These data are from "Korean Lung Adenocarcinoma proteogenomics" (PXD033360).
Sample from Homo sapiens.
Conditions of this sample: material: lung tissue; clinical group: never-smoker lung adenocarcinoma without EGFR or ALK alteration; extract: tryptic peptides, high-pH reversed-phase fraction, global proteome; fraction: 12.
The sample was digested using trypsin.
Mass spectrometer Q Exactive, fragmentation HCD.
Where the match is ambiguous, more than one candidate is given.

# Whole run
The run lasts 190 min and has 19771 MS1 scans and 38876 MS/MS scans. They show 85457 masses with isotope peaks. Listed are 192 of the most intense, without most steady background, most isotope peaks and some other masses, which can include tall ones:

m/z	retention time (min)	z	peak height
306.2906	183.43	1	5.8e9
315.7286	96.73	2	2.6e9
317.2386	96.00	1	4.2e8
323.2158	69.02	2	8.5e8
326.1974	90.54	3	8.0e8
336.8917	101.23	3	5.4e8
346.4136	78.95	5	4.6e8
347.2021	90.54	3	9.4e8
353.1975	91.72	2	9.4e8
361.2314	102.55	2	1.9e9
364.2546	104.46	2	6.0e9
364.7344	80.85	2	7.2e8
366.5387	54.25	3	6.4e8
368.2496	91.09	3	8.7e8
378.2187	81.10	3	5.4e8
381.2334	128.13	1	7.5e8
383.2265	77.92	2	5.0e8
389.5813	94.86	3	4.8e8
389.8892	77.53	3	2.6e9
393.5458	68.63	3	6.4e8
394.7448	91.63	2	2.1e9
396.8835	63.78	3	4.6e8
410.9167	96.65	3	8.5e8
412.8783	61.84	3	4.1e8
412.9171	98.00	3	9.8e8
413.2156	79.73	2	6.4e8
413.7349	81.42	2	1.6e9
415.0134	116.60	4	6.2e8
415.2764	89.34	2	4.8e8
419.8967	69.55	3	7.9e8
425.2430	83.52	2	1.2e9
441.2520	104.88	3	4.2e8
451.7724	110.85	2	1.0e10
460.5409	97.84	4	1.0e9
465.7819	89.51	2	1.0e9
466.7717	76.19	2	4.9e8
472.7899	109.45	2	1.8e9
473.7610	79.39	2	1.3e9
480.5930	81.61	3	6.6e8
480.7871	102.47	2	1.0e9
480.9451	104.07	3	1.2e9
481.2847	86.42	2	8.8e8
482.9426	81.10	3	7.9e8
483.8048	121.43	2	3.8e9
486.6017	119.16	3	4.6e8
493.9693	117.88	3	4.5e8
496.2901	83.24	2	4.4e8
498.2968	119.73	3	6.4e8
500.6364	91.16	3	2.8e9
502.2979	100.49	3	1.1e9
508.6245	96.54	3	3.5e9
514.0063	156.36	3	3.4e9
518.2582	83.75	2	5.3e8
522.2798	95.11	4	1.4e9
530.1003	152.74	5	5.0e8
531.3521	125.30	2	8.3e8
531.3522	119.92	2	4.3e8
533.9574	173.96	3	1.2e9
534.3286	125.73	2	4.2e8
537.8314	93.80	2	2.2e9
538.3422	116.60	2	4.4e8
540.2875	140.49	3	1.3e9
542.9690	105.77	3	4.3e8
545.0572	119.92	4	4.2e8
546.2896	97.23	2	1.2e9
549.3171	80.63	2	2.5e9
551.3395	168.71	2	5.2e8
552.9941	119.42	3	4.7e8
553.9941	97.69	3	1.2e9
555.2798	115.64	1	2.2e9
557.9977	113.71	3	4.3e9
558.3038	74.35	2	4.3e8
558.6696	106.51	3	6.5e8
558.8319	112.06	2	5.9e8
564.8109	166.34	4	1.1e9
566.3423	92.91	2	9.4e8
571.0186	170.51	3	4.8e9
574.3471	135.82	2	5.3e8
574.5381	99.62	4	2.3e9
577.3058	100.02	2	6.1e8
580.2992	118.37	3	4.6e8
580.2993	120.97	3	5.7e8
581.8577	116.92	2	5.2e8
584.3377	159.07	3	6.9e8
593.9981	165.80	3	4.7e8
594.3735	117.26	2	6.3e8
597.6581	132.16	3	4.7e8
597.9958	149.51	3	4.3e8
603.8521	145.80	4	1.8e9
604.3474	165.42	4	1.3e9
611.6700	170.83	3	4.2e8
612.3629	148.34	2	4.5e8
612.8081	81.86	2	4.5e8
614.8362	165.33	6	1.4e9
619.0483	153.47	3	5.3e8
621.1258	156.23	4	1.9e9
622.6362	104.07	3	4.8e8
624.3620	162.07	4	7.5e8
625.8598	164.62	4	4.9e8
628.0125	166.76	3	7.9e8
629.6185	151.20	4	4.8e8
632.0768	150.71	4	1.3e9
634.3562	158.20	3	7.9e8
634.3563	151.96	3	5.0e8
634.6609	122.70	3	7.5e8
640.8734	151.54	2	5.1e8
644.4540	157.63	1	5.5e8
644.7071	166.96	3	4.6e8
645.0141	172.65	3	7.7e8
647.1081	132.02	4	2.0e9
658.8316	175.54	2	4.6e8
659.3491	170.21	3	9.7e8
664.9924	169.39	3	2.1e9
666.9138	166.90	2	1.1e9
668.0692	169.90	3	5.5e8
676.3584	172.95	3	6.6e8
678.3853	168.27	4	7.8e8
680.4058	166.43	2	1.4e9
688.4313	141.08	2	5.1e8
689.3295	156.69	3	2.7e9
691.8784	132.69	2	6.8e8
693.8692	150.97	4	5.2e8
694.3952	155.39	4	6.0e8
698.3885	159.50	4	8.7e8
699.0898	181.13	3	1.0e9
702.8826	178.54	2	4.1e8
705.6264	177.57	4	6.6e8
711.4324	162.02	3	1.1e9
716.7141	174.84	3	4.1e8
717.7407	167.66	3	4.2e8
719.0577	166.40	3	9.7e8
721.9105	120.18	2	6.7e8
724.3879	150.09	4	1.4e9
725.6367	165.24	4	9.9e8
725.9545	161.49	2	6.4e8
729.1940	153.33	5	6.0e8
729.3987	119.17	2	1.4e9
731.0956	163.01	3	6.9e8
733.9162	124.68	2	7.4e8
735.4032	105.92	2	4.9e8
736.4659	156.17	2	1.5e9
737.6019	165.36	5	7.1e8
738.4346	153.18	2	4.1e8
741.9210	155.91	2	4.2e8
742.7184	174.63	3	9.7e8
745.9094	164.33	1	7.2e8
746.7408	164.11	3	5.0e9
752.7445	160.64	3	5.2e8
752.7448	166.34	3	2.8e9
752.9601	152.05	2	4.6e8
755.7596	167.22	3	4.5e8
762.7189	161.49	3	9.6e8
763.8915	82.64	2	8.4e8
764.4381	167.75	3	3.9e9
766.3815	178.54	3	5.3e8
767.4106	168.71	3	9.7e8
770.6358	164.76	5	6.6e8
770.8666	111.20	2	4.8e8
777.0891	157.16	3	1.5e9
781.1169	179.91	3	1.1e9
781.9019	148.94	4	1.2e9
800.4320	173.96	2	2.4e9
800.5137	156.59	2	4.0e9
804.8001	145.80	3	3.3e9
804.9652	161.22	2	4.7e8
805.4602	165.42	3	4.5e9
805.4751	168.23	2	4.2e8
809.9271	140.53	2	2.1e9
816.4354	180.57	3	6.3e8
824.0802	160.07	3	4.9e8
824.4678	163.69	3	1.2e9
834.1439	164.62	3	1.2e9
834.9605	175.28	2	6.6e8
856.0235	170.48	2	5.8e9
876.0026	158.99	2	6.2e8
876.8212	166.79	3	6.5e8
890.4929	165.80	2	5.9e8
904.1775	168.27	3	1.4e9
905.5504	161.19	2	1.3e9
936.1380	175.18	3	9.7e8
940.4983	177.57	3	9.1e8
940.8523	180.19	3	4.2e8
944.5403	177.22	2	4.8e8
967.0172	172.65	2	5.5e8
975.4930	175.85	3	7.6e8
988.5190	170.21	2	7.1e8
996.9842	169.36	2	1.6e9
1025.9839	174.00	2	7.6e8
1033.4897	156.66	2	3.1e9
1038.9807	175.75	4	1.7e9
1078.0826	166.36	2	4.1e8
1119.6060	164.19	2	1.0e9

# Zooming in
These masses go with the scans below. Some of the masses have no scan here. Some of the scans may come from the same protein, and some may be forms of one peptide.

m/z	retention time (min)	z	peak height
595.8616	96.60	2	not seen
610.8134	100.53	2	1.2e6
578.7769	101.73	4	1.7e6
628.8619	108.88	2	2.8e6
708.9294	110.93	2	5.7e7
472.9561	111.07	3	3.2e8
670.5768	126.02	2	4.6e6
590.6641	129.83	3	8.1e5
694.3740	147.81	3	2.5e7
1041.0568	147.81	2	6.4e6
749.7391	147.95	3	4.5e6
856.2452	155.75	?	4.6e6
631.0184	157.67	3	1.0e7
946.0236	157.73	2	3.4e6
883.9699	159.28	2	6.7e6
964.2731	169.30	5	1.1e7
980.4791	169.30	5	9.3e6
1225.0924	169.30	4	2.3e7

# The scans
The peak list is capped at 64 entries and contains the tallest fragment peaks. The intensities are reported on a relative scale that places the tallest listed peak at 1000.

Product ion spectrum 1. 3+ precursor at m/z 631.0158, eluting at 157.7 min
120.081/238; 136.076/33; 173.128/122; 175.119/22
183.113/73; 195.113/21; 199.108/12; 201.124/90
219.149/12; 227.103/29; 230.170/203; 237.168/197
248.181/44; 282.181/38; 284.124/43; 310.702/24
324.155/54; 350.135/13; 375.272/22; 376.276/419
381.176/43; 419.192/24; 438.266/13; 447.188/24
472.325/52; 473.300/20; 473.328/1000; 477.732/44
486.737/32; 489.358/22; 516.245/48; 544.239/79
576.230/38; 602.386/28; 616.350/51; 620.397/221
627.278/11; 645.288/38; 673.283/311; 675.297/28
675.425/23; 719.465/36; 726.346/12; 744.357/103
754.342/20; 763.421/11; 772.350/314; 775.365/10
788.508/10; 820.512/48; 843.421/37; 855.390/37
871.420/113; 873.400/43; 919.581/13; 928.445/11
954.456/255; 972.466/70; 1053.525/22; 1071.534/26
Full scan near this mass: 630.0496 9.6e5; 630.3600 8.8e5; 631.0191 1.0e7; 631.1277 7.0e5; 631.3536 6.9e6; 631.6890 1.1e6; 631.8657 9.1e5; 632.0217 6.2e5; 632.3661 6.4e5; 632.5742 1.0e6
Matched peaks: 376.276 (y(1)), 473.328 (y(2)), 237.168 (y(2)++), 620.397 (y(3)), 310.702 (y(3)++), 719.465 (y(4)), 820.512 (y(5)), 919.581 (y(6)), 201.124 (b(2)), 744.357 (b(7)), 873.400 (b(8)), 972.466 (b(9)), 1071.534 (b(10)), 602.386 (y(3)-H2O), 183.113 (b(2)-H2O), 726.346 (b(7)-H2O), 855.390 (b(8)-H2O), 954.456 (b(9)-H2O), 1053.525 (b(10)-H2O), 173.128 (a(2)), 195.113 (internal PP), 199.108 (internal TP), 227.103 (internal PE), 284.124 (internal PEG), 324.155 (internal PPE), 350.135 (internal EGY), 381.176 (internal PPEG), 447.188 (internal PEGY), 544.239 (internal PPEGY), 576.230 (internal PEGYE), 673.283 (internal PPEGYE), 675.297 (internal PEGYEV), 120.081 (immonium F), 136.076 (immonium Y), 230.170 (cleaved tag)
Sequences that fit:
1. VTPPEGYEVVTVFPK(+229.16) | almost certain
Source protein: PDZ and LIM domain protein 1 (PDLIM1, O00151)

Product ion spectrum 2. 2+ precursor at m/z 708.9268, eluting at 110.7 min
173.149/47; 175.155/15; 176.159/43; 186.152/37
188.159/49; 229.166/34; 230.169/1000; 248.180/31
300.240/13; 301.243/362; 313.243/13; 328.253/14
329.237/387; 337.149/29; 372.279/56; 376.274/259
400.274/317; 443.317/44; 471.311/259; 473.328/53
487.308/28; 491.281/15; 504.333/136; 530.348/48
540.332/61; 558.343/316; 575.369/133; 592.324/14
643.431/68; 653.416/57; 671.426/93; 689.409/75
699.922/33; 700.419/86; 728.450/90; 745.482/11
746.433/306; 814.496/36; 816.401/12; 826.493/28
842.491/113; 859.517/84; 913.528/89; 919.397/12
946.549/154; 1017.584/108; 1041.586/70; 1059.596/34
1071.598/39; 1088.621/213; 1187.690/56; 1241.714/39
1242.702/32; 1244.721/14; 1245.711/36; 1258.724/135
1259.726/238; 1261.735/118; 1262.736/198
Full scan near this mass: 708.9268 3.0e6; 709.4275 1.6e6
Matched peaks: 376.274 (y(1)), 504.333 (y(2)), 575.369 (y(3)), 689.409 (y(4)), 746.433 (y(5)), 859.517 (y(6)), 946.549 (y(7)), 1017.584 (y(8)), 1088.621 (y(9)), 329.237 (b(1)), 400.274 (b(2)), 471.311 (b(3)), 558.343 (b(4)), 671.426 (b(5)), 728.450 (b(6)), 842.491 (b(7)), 913.528 (b(8)), 1041.586 (b(9)), 487.308 (y(2)-NH3), 1071.598 (y(9)-NH3), 540.332 (b(4)-H2O), 653.416 (b(5)-H2O), 301.243 (a(1)), 372.279 (a(2)), 443.317 (a(3)), 530.348 (a(4)), 643.431 (a(5)), 814.496 (a(7)), 699.922 (prec-H2O++), 700.419 (prec-NH3++), 230.169 (cleaved tag)
Sequences that fit:
1. (+229.16)-VAASIGNAQK(+229.16) | highly likely
Source protein: PDZ and LIM domain protein 1 (PDLIM1, O00151)

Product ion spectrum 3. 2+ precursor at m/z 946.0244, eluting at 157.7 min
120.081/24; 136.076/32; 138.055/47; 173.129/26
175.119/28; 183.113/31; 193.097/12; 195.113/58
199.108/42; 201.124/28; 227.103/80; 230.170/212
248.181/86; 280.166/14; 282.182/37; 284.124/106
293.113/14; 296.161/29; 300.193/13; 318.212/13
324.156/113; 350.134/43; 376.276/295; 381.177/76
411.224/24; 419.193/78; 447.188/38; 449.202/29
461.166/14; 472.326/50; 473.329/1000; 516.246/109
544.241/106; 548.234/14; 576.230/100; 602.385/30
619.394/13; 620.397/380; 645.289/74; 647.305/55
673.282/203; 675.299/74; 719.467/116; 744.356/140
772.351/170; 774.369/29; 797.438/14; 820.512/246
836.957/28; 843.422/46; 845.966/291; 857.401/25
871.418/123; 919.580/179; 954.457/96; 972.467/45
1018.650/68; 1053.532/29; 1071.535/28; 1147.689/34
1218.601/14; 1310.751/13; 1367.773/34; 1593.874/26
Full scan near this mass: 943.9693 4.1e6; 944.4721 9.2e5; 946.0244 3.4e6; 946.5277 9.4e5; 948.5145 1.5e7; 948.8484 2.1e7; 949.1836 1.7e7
Same neutral mass as scan 1, in a different charge state and at about the same time. Shared peaks include that scan's b(9), b(10), y(1), y(2), y(3), y(4), y(5) and y(6).
Matched peaks: 376.276 (y(1)), 473.329 (y(2)), 620.397 (y(3)), 719.467 (y(4)), 820.512 (y(5)), 919.580 (y(6)), 1018.650 (y(7)), 1147.689 (y(8)), 1310.751 (y(9)), 1367.773 (y(10)), 1593.874 (y(12)), 797.438 (y(12)++), 845.966 (y(13)++), 201.124 (b(2)), 744.356 (b(7)), 972.467 (b(9)), 1071.535 (b(10)), 602.385 (y(3)-H2O), 836.957 (y(13)-H2O++), 183.113 (b(2)-H2O), 280.166 (b(3)-H2O), 954.457 (b(9)-H2O), 1053.532 (b(10)-H2O), 173.129 (a(2)), 195.113 (internal PP), 199.108 (internal TP), 227.103 (internal PE), 282.182 (internal VVT-H2O), 284.124 (internal PEG), 293.113 (internal YE), 296.161 (internal TPP), 300.193 (internal VVT), 324.156 (internal PPE), 350.134 (internal EGY), 381.177 (internal PPEG), 447.188 (internal PEGY), 449.202 (internal GYEV), 544.241 (internal PPEGY), 576.230 (internal PEGYE), 673.282 (internal PPEGYE), 675.299 (internal PEGYEV), 120.081 (immonium F), 136.076 (immonium Y), 230.170 (cleaved tag)
Sequences that fit:
1. VTPPEGYEVVTVFPK(+229.16) | almost certain
Source protein: PDZ and LIM domain protein 1 (PDLIM1, O00151)

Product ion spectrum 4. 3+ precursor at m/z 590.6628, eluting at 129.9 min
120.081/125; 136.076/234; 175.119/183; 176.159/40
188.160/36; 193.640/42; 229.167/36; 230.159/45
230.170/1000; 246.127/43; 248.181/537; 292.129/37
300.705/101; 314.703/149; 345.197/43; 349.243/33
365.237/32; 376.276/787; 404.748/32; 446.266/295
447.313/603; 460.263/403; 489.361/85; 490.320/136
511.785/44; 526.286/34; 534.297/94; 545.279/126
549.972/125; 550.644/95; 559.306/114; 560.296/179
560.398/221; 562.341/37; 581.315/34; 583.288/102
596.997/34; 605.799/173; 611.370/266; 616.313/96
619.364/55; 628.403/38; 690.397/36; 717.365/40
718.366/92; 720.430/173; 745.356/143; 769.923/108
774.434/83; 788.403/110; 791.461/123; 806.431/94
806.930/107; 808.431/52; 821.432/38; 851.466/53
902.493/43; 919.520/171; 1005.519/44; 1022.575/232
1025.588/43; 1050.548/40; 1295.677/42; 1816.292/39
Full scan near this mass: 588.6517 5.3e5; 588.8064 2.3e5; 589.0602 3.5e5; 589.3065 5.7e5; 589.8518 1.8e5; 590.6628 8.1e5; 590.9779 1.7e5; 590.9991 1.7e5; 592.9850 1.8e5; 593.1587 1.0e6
Matched peaks: 376.276 (y(1)), 447.313 (y(2)), 560.398 (y(3)), 720.430 (y(4)), 851.466 (y(5)), 193.640 (b(1)++), 628.403 (b(3)), 314.703 (b(3)++), 791.461 (b(4)), 919.520 (b(5)), 460.263 (b(5)++), 605.799 (b(7)++), 611.370 (b(3)-NH3), 774.434 (b(4)-NH3), 902.493 (b(5)-NH3), 292.129 (internal YQ), 136.076 (immonium Y), 230.170 (cleaved tag)
Sequences that fit:
1. (+229.16)-RLEYQMC(+57.02)LAK(+229.16) | almost certain
Source protein: E3 ubiquitin-protein ligase LRSAM1 (LRSAM1, Q6UWE0)

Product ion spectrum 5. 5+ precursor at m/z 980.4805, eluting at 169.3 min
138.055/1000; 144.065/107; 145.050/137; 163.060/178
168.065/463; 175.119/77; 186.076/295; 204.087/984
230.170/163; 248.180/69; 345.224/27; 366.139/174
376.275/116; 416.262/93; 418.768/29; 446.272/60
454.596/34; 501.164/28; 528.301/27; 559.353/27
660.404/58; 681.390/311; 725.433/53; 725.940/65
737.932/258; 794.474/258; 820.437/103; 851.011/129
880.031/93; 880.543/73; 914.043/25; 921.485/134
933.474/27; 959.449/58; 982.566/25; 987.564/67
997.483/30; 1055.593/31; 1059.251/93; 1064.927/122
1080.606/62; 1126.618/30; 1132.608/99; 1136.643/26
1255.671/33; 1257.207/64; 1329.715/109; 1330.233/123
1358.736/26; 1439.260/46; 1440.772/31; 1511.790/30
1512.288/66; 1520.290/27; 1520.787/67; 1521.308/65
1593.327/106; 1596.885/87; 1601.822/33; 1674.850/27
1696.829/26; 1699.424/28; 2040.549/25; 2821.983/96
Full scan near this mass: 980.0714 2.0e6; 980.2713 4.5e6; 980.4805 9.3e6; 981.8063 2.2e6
Matched peaks: 175.119 (y(1)), 345.224 (y(3)), 446.272 (y(4)), 559.353 (y(5)), 660.404 (y(6)), 820.437 (y(7)), 921.485 (y(8)), 418.768 (b(5)++), 681.390 (b(10)++), 454.596 (b(10)+++), 737.932 (b(11)++), 794.474 (b(12)++), 851.011 (b(13)++), 987.564 (b(16)++), 1136.643 (b(19)++), 914.043 (b(15)-H2O++), 138.055 (ox HexNAc fragment), 144.065 (ox HexNAc fragment), 168.065 (ox HexNAc-2H2O), 186.076 (ox HexNAc-H2O), 204.087 (ox HexNAc), 366.139 (ox HexHexNAc), 1064.927 (Y0+++), 1132.608 (Y1+++), 1596.885 (Y0++), 230.170 (cleaved tag)
Sequences that fit:
1. (+229.16)-LSLHRPALEDLLLGSEAN(+1704.63)LTC(+57.02)TLTGLR at M+1 | highly likely
Source protein: Immunoglobulin alpha-2 heavy chain (P0DOX2) (or a close relative)

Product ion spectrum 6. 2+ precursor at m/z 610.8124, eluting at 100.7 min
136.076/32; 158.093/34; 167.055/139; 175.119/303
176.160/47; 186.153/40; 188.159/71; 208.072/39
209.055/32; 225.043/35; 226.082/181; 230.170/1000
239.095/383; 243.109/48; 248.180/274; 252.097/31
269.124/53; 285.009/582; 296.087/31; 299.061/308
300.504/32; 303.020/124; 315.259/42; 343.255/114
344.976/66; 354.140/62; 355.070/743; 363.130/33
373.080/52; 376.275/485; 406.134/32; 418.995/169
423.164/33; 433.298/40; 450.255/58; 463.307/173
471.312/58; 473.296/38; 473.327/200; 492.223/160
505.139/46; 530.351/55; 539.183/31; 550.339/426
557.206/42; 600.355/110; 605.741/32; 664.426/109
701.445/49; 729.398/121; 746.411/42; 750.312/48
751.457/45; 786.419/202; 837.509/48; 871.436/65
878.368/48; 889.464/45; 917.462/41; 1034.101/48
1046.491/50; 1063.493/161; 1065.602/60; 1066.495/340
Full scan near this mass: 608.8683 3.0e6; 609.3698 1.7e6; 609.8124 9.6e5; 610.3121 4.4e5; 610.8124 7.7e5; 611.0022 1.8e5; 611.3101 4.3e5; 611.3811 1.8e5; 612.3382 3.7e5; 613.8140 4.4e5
Matched peaks: 175.119 (y(1)), 492.223 (y(4)), 750.312 (y(6)), 878.368 (y(7)), 343.255 (b(1)), 471.312 (b(2)), 600.355 (b(3)), 729.398 (b(4)), 786.419 (b(5)), 917.462 (b(6)), 158.093 (y(1)-NH3), 315.259 (a(1)), 889.464 (a(6)), 230.170 (cleaved tag)
Sequences that fit:
1. (+229.16)-LQEEGMER | almost certain
Source protein: E3 ubiquitin-protein ligase LRSAM1 (LRSAM1, Q6UWE0)

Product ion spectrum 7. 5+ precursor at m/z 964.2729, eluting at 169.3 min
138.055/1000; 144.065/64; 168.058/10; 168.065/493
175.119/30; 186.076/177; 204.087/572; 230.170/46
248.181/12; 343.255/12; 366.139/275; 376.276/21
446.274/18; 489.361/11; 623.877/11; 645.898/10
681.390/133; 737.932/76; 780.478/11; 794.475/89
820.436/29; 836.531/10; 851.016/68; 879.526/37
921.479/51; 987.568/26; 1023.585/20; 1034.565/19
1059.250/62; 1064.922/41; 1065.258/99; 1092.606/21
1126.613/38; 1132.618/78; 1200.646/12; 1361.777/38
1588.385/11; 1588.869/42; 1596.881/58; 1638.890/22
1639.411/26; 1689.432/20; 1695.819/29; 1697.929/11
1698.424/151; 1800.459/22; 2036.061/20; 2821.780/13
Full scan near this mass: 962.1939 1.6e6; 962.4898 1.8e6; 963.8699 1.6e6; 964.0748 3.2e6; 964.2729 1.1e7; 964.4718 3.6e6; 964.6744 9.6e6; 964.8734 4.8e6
Matched peaks: 175.119 (y(1)), 446.274 (y(4)), 820.436 (y(7)), 921.479 (y(8)), 1034.565 (y(9)), 343.255 (b(1)), 836.531 (b(5)), 623.877 (b(9)++), 1361.777 (b(10)), 681.390 (b(10)++), 737.932 (b(11)++), 794.475 (b(12)++), 851.016 (b(13)++), 879.526 (b(14)++), 987.568 (b(16)++), 138.055 (ox HexNAc fragment), 144.065 (ox HexNAc fragment), 168.065 (ox HexNAc-2H2O), 186.076 (ox HexNAc-H2O), 204.087 (ox HexNAc), 366.139 (ox HexHexNAc), 1064.922 (Y0+++), 1132.618 (Y1+++), 1596.881 (Y0++), 1698.424 (Y1++), 230.170 (cleaved tag), 1065.258 (Y0+++ isotope)
Sequences that fit:
1. (+229.16)-LSLHRPALEDLLLGSEAN(+1622.58)LTC(+57.02)TLTGLR at M+2 | highly likely
Source protein: Immunoglobulin alpha-2 heavy chain (P0DOX2) (or a close relative)

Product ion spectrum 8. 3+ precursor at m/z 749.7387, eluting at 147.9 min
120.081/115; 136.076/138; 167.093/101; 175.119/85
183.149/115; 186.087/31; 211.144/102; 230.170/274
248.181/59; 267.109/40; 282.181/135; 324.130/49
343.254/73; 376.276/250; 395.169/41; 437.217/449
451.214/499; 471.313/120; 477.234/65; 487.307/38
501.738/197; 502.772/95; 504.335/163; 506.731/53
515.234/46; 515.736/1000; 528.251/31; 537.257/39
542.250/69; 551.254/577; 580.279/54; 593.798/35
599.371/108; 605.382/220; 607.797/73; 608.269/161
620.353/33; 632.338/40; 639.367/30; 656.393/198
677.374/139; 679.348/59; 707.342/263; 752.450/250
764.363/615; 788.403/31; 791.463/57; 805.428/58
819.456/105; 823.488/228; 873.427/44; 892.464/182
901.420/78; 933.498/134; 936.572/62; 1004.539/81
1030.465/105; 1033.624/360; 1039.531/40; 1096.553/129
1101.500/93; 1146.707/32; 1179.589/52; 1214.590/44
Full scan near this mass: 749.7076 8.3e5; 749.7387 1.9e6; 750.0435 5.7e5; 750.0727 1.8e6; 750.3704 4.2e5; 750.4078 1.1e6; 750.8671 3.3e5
Matched peaks: 376.276 (y(1)), 504.335 (y(2)), 605.382 (y(3)), 752.450 (y(4)), 823.488 (y(5)), 936.572 (y(6)), 1033.624 (y(7)), 1146.707 (y(8)), 477.234 (b(2)), 608.269 (b(3)), 707.342 (b(4)), 764.363 (b(5)), 901.420 (b(6)), 451.214 (b(6)++), 1030.465 (b(7)), 515.736 (b(7)++), 1101.500 (b(8)), 551.254 (b(8)++), 1214.590 (b(9)), 607.797 (b(9)++), 487.307 (y(2)-NH3), 506.731 (b(7)-H2O++), 542.250 (b(8)-H2O++), 580.279 (a(3)), 679.348 (a(4)), 873.427 (a(6)), 183.149 (internal LP-CO), 211.144 (internal LP), 267.109 (internal HE), 282.181 (internal ALP), 324.130 (internal GHE), 395.169 (internal GHEA), 120.081 (immonium F), 230.170 (cleaved tag)
Sequences that fit:
1. (+229.16)-SC(+57.02)MVGHEALPLAFTQK(+229.16) | almost certain
Source protein: Immunoglobulin alpha-2 heavy chain (P0DOX2) (or a close relative)

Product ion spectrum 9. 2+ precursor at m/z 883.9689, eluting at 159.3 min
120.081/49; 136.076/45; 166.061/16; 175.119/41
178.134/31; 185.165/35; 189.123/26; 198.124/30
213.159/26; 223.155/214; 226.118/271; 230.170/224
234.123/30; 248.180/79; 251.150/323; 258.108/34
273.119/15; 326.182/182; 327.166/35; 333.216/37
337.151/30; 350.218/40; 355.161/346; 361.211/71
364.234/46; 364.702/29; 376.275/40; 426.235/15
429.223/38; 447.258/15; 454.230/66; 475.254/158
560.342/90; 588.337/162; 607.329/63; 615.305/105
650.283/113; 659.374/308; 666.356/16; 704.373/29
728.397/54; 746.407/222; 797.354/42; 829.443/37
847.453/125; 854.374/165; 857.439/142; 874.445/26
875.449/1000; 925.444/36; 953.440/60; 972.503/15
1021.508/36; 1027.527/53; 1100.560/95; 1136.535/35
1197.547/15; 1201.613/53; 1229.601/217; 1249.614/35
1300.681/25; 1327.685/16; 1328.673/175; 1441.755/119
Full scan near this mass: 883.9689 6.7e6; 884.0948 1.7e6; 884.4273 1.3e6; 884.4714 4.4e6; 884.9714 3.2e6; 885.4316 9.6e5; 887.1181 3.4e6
Matched peaks: 189.123 (y(2)), 326.182 (y(3)), 361.211 (b(1)), 475.254 (b(2)), 588.337 (b(3)), 659.374 (b(4)), 746.407 (b(5)), 875.449 (b(6)), 972.503 (b(7)), 1100.560 (b(8)), 1229.601 (b(9)), 1328.673 (b(10)), 1441.755 (b(11)), 728.397 (b(5)-H2O), 857.439 (b(6)-H2O), 333.216 (a(1)), 447.258 (a(2)), 560.342 (a(3)), 847.453 (a(6)), 1201.613 (a(9)), 1300.681 (a(10)), 185.165 (internal VL-CO), 198.124 (internal PQ-CO), 213.159 (internal VL), 223.155 (internal LH-CO), 226.118 (internal PQ), 251.150 (internal LH), 258.108 (internal QE), 337.151 (internal EPQ-H2O), 350.218 (internal VLH), 355.161 (internal EPQ), 364.234 (internal LHI), 454.230 (internal PQEV), 704.373 (internal PQEVLH), 230.170 (cleaved tag)
Sequences that fit:
1. (+229.16)-MNLASEPQEVLHIG | almost certain
Source protein: PDZ and LIM domain protein 1 (PDLIM1, O00151)

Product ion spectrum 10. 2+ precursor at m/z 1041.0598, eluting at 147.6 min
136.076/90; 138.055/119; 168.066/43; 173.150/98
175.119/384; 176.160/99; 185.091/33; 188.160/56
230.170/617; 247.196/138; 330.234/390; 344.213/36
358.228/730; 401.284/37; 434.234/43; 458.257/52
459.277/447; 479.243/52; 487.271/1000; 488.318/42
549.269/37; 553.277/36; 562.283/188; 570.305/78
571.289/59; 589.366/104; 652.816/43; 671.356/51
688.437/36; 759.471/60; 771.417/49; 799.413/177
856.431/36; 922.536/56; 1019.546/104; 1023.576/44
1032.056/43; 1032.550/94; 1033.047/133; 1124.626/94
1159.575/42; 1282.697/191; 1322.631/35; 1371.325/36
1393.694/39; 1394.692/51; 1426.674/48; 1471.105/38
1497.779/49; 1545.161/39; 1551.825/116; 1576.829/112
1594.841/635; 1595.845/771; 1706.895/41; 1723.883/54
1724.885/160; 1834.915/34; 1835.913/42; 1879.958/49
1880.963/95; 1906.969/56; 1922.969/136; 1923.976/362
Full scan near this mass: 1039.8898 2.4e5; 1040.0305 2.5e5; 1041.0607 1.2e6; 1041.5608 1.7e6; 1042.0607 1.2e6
Matched peaks: 175.119 (y(1)), 401.284 (y(3)), 488.318 (y(4)), 589.366 (y(5)), 688.437 (y(6)), 759.471 (y(7)), 922.536 (y(8)), 1023.576 (y(9)), 1124.626 (y(10)), 1282.697 (y(12)), 1497.779 (y(14)), 1594.841 (y(15)), 1723.883 (y(16)), 358.228 (b(1)), 487.271 (b(2)), 671.356 (b(4)), 799.413 (b(5)), 856.431 (b(6)), 1159.575 (b(9)), 1322.631 (b(10)), 1393.694 (b(11)), 1576.829 (y(15)-H2O), 330.234 (a(1)), 459.277 (a(2)), 771.417 (a(5)), 1032.056 (prec-H2O++), 1032.550 (prec-NH3++), 185.091 (internal PS), 136.076 (immonium Y), 230.170 (cleaved tag), 1033.047 (prec-NH3++ isotope), 1394.692 (b(11) isotope), 1595.845 (y(15) isotope)
Sequences that fit:
1. (+229.16)-QEPSQGTTTYAVTSILR | almost certain
Source protein: Immunoglobulin alpha-2 heavy chain (P0DOX2) (or a close relative)

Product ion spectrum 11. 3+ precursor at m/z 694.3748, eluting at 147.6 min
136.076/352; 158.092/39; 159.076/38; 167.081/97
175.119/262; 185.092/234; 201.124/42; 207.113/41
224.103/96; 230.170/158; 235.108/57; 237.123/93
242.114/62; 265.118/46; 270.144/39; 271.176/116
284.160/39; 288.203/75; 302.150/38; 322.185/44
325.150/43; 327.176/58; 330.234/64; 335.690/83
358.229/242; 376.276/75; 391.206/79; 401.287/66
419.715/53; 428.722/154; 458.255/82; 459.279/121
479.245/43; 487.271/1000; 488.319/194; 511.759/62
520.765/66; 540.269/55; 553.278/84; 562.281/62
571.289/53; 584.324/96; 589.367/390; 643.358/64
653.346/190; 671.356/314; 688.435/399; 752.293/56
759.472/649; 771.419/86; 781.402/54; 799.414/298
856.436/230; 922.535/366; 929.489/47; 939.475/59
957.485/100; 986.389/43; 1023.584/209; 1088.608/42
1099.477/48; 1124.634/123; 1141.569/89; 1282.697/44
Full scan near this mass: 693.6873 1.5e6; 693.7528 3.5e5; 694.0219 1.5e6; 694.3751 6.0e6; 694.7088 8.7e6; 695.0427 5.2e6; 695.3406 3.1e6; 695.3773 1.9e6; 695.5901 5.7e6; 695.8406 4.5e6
Same neutral mass as scan 10, in a different charge state and at about the same time. The peaks in common include that scan's y(4), y(5), y(6), y(7), y(8), y(9), y(10) and y(12).
Matched peaks: 175.119 (y(1)), 288.203 (y(2)), 401.287 (y(3)), 488.319 (y(4)), 589.367 (y(5)), 688.435 (y(6)), 759.472 (y(7)), 922.535 (y(8)), 1023.584 (y(9)), 1124.634 (y(10)), 1282.697 (y(12)), 358.229 (b(1)), 487.271 (b(2)), 584.324 (b(3)), 671.356 (b(4)), 799.414 (b(5)), 856.436 (b(6)), 957.485 (b(7)), 158.092 (y(1)-NH3), 271.176 (y(2)-NH3), 653.346 (b(4)-H2O), 781.402 (b(5)-H2O), 939.475 (b(7)-H2O), 1141.569 (b(9)-H2O), 330.234 (a(1)), 459.279 (a(2)), 643.358 (a(4)), 771.419 (a(5)), 929.489 (a(7)), 159.076 (internal GT), 167.081 (internal PS-H2O), 185.092 (internal PS), 201.124 (internal VT), 207.113 (internal YA-CO), 235.108 (internal YA), 237.123 (internal TY-CO), 265.118 (internal TY), 136.076 (immonium Y), 230.170 (cleaved tag)
Sequences that fit:
1. (+229.16)-QEPSQGTTTYAVTSILR | almost certain
Source protein: Immunoglobulin alpha-2 heavy chain (P0DOX2) (or a close relative)

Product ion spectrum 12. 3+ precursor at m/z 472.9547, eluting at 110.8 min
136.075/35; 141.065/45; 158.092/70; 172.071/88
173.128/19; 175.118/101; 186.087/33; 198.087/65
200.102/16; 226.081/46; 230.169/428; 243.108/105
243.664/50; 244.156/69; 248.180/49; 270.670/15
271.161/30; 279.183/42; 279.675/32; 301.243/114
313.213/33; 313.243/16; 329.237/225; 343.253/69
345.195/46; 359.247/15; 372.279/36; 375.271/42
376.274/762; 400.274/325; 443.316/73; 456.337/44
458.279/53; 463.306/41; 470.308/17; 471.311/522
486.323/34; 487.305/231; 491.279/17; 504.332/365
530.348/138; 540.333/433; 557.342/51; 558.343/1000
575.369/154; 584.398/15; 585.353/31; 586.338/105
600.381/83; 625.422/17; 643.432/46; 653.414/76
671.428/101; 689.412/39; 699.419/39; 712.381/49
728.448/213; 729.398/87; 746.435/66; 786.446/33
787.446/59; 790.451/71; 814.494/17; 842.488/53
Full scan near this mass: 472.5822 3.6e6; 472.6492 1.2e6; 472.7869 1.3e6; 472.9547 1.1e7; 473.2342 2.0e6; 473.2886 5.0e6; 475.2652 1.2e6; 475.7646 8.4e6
The same neutral mass as scan 2, at another charge and at about the same time. Recurring here: that scan's b(5), b(6), b(7), y(1), y(2), y(3), y(4) and y(5).
Matched peaks: 376.274 (y(1)), 504.332 (y(2)), 575.369 (y(3)), 689.412 (y(4)), 746.435 (y(5)), 329.237 (b(1)), 400.274 (b(2)), 471.311 (b(3)), 558.343 (b(4)), 671.428 (b(5)), 728.448 (b(6)), 842.488 (b(7)), 359.247 (y(1)-NH3), 486.323 (y(2)-H2O), 487.305 (y(2)-NH3), 244.156 (y(2)-NH3++), 279.675 (y(3)-NH3++), 540.333 (b(4)-H2O), 653.414 (b(5)-H2O), 301.243 (a(1)), 372.279 (a(2)), 443.316 (a(3)), 530.348 (a(4)), 643.432 (a(5)), 814.494 (a(7)), 158.092 (internal NA-CO), 172.071 (internal GN), 186.087 (internal NA), 200.102 (internal AQ), 243.108 (internal GNA), 230.169 (cleaved tag)
Sequences that fit:
1. (+229.16)-VAASIGNAQK(+229.16) | highly likely
Source protein: PDZ and LIM domain protein 1 (PDLIM1, O00151)

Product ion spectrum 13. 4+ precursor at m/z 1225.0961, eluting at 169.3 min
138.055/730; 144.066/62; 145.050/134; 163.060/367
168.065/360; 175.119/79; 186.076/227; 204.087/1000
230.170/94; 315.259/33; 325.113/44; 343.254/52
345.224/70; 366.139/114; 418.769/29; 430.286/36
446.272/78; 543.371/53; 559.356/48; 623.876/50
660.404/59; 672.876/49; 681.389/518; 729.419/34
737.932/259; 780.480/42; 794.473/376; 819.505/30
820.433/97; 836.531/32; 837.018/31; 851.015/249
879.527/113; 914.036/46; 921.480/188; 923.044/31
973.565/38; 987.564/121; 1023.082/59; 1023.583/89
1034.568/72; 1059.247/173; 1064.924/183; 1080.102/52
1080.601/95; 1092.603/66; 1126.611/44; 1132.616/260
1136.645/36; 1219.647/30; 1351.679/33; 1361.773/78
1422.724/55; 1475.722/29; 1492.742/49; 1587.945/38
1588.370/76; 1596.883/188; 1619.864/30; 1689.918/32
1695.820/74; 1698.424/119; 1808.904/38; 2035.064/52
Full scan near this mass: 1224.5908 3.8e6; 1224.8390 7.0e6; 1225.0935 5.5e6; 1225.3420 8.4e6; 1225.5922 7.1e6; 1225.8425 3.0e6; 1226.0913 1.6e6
Matched peaks: 175.119 (y(1)), 345.224 (y(3)), 446.272 (y(4)), 559.356 (y(5)), 660.404 (y(6)), 820.433 (y(7)), 921.480 (y(8)), 1034.568 (y(9)), 1219.647 (y(11)), 1492.742 (y(14)), 343.254 (b(1)), 430.286 (b(2)), 543.371 (b(3)), 836.531 (b(5)), 418.769 (b(5)++), 623.876 (b(9)++), 1361.773 (b(10)), 681.389 (b(10)++), 737.932 (b(11)++), 1587.945 (b(12)), 794.473 (b(12)++), 851.015 (b(13)++), 879.527 (b(14)++), 923.044 (b(15)++), 987.564 (b(16)++), 1023.082 (b(17)++), 1080.102 (b(18)++), 1136.645 (b(19)++), 1475.722 (y(14)-NH3), 819.505 (b(5)-NH3), 672.876 (b(10)-NH3++), 729.419 (b(11)-NH3++), 914.036 (b(15)-H2O++), 315.259 (a(1)), 138.055 (ox HexNAc fragment), 144.066 (ox HexNAc fragment), 168.065 (ox HexNAc-2H2O), 186.076 (ox HexNAc-H2O), 204.087 (ox HexNAc), 366.139 (ox HexHexNAc), 1064.924 (Y0+++), 1132.616 (Y1+++), 1596.883 (Y0++), 1698.424 (Y1++), 230.170 (cleaved tag), 1023.583 (b(17)++ isotope), 1080.601 (b(18)++ isotope)
Sequences that fit:
1. (+229.16)-LSLHRPALEDLLLGSEANLTC(+57.02)TLTGLR carrying about 1705 Da of N-glycan of unsettled composition | highly likely
Source protein: Immunoglobulin alpha-2 heavy chain (P0DOX2) (or a close relative)

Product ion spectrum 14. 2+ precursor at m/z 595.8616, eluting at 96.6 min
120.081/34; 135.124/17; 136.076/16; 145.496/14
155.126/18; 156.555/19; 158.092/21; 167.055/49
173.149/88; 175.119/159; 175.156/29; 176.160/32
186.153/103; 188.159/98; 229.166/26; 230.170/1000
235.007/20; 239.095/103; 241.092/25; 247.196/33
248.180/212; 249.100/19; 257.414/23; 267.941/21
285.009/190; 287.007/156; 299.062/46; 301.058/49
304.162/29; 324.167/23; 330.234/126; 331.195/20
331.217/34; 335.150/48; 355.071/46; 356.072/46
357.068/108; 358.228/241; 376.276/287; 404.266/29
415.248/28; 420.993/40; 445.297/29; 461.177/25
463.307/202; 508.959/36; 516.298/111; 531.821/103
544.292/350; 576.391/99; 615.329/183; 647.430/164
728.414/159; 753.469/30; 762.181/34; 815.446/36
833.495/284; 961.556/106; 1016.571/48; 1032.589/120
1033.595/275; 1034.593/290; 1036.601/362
Matched peaks: 376.276 (y(1)), 463.307 (y(2)), 576.391 (y(3)), 647.430 (y(4)), 833.495 (y(6)), 358.228 (b(1)), 415.248 (b(2)), 544.292 (b(3)), 615.329 (b(4)), 728.414 (b(5)), 815.446 (b(6)), 445.297 (y(2)-H2O), 330.234 (a(1)), 516.298 (a(3)), 230.170 (cleaved tag)
Sequences that fit:
1. (+229.16)-QGEALSK(+229.16) | almost certain
Source protein: Phosphatidylinositol 4,5-bisphosphate 3-kinase catalytic subunit delta isoform (PIK3CD, O00329)

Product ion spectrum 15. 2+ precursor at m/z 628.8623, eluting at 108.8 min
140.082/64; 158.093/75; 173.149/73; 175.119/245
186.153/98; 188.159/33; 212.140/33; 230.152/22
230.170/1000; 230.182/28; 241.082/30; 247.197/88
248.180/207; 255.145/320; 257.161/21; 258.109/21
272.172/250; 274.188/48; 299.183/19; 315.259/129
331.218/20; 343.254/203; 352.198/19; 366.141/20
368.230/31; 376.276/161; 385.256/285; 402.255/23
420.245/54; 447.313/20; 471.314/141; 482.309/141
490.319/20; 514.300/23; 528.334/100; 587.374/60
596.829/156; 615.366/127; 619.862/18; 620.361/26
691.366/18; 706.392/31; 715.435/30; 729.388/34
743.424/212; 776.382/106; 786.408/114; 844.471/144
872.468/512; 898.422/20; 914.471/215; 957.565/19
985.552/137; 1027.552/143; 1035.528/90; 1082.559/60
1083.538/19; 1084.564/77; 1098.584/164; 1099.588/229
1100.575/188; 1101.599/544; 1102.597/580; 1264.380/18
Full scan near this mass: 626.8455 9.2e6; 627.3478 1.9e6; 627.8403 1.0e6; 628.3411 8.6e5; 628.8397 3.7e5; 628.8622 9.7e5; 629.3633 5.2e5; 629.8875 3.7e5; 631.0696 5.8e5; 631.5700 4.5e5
Matched peaks: 175.119 (y(1)), 272.172 (y(2)), 385.256 (y(3)), 514.300 (y(4)), 729.388 (y(6)), 786.408 (y(7)), 914.471 (y(8)), 343.254 (b(1)), 471.314 (b(2)), 528.334 (b(3)), 615.366 (b(4)), 743.424 (b(5)), 872.468 (b(6)), 985.552 (b(7)), 158.093 (y(1)-NH3), 255.145 (y(2)-NH3), 368.230 (y(3)-NH3), 315.259 (a(1)), 587.374 (a(4)), 844.471 (a(6)), 619.862 (prec-H2O++), 230.170 (cleaved tag), 620.361 (prec-H2O++ isotope)
Sequences that fit:
1. (+229.16)-LQGSQELPR | almost certain
Source protein: Immunoglobulin alpha-2 heavy chain (P0DOX2) (or a close relative)

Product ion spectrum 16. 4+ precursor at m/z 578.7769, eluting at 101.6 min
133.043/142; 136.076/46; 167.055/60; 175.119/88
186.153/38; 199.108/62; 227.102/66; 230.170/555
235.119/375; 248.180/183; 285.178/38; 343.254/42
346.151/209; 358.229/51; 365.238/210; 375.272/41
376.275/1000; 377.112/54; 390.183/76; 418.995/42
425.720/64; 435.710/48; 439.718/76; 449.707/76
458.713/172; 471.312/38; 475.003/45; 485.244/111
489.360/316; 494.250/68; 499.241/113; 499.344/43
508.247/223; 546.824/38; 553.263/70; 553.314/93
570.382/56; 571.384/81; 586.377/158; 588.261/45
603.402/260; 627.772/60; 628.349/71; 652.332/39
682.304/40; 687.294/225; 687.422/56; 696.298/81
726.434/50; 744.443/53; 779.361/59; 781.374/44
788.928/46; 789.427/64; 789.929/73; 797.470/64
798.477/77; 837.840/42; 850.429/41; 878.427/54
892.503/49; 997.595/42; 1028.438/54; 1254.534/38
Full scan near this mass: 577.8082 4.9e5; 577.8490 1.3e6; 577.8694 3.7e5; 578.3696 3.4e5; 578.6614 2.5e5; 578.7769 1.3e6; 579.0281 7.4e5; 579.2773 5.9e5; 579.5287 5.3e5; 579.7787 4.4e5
Matched peaks: 376.275 (y(1)), 489.360 (y(2)), 603.402 (y(3)), 458.713 (b(5)++), 508.247 (b(6)++), 588.261 (b(7)++), 696.298 (b(9)++), 586.377 (y(3)-NH3), 687.422 (y(4)-NH3), 744.443 (y(5)-NH3), 449.707 (b(5)-H2O++), 499.241 (b(6)-H2O++), 687.294 (b(9)-H2O++), 199.108 (internal PE-CO), 227.102 (internal PE), 377.112 (internal C(+57.02)TD), 133.043 (immonium C(cam)), 136.076 (immonium Y), 230.170 (cleaved tag)
Sequences that fit:
1. (+229.16)-HPEC(+57.02)YVC(+57.02)TDC(+57.02)GTNLK(+229.16) | almost certain
Source protein: PDZ and LIM domain protein 1 (PDLIM1, O00151)

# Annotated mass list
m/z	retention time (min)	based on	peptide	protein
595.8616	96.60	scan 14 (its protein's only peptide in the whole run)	(+229.16)-QGEALSK(+229.16)	PIK3CD (rests on one peptide)
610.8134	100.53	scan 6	(+229.16)-LQEEGMER	LRSAM1
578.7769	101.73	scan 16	(+229.16)-HPEC(+57.02)YVC(+57.02)TDC(+57.02)GTNLK(+229.16)	PDLIM1
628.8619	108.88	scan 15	(+229.16)-LQGSQELPR	Immunoglobulin alpha-2 heavy chain (P0DOX2) (or a close relative)
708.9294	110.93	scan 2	(+229.16)-VAASIGNAQK(+229.16)	PDLIM1
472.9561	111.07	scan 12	(+229.16)-VAASIGNAQK(+229.16)	PDLIM1
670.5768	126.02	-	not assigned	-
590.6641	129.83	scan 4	(+229.16)-RLEYQMC(+57.02)LAK(+229.16)	LRSAM1
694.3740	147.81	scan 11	(+229.16)-QEPSQGTTTYAVTSILR	Immunoglobulin alpha-2 heavy chain (P0DOX2) (or a close relative)
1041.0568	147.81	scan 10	(+229.16)-QEPSQGTTTYAVTSILR	Immunoglobulin alpha-2 heavy chain (P0DOX2) (or a close relative)
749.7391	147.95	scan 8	(+229.16)-SC(+57.02)MVGHEALPLAFTQK(+229.16)	Immunoglobulin alpha-2 heavy chain (P0DOX2) (or a close relative)
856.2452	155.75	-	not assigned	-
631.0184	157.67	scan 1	VTPPEGYEVVTVFPK(+229.16)	PDLIM1
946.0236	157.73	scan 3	VTPPEGYEVVTVFPK(+229.16)	PDLIM1
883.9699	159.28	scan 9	(+229.16)-MNLASEPQEVLHIG	PDLIM1
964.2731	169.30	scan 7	(+229.16)-LSLHRPALEDLLLGSEAN(+1622.58)LTC(+57.02)TLTGLR at M+2	Immunoglobulin alpha-2 heavy chain (P0DOX2) (or a close relative)
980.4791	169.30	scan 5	(+229.16)-LSLHRPALEDLLLGSEAN(+1704.63)LTC(+57.02)TLTGLR at M+1	Immunoglobulin alpha-2 heavy chain (P0DOX2) (or a close relative)
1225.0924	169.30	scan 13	(+229.16)-LSLHRPALEDLLLGSEANLTC(+57.02)TLTGLR carrying about 1705 Da of N-glycan of unsettled composition	Immunoglobulin alpha-2 heavy chain (P0DOX2) (or a close relative)

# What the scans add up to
- Scans 1, 2, 3, 9, 12 and 16: 4 peptides of PDZ and LIM domain protein 1 (PDLIM1, O00151). These scans cover residues 104-117, 247-256, 280-294 and 315-329 of its 329 residues.
- Scans 4 and 6: 2 peptides of E3 ubiquitin-protein ligase LRSAM1 (LRSAM1, Q6UWE0). These scans cover residues 17-26 and 565-572 of its 723 residues.
- Scans 5, 7, 8, 10, 11, 13 and 15: 4 peptides of Immunoglobulin alpha-2 heavy chain (P0DOX2). These scans cover residues 229-255, 367-375, 385-401 and 414-429 of its 455 residues. Each could also come from a close relative.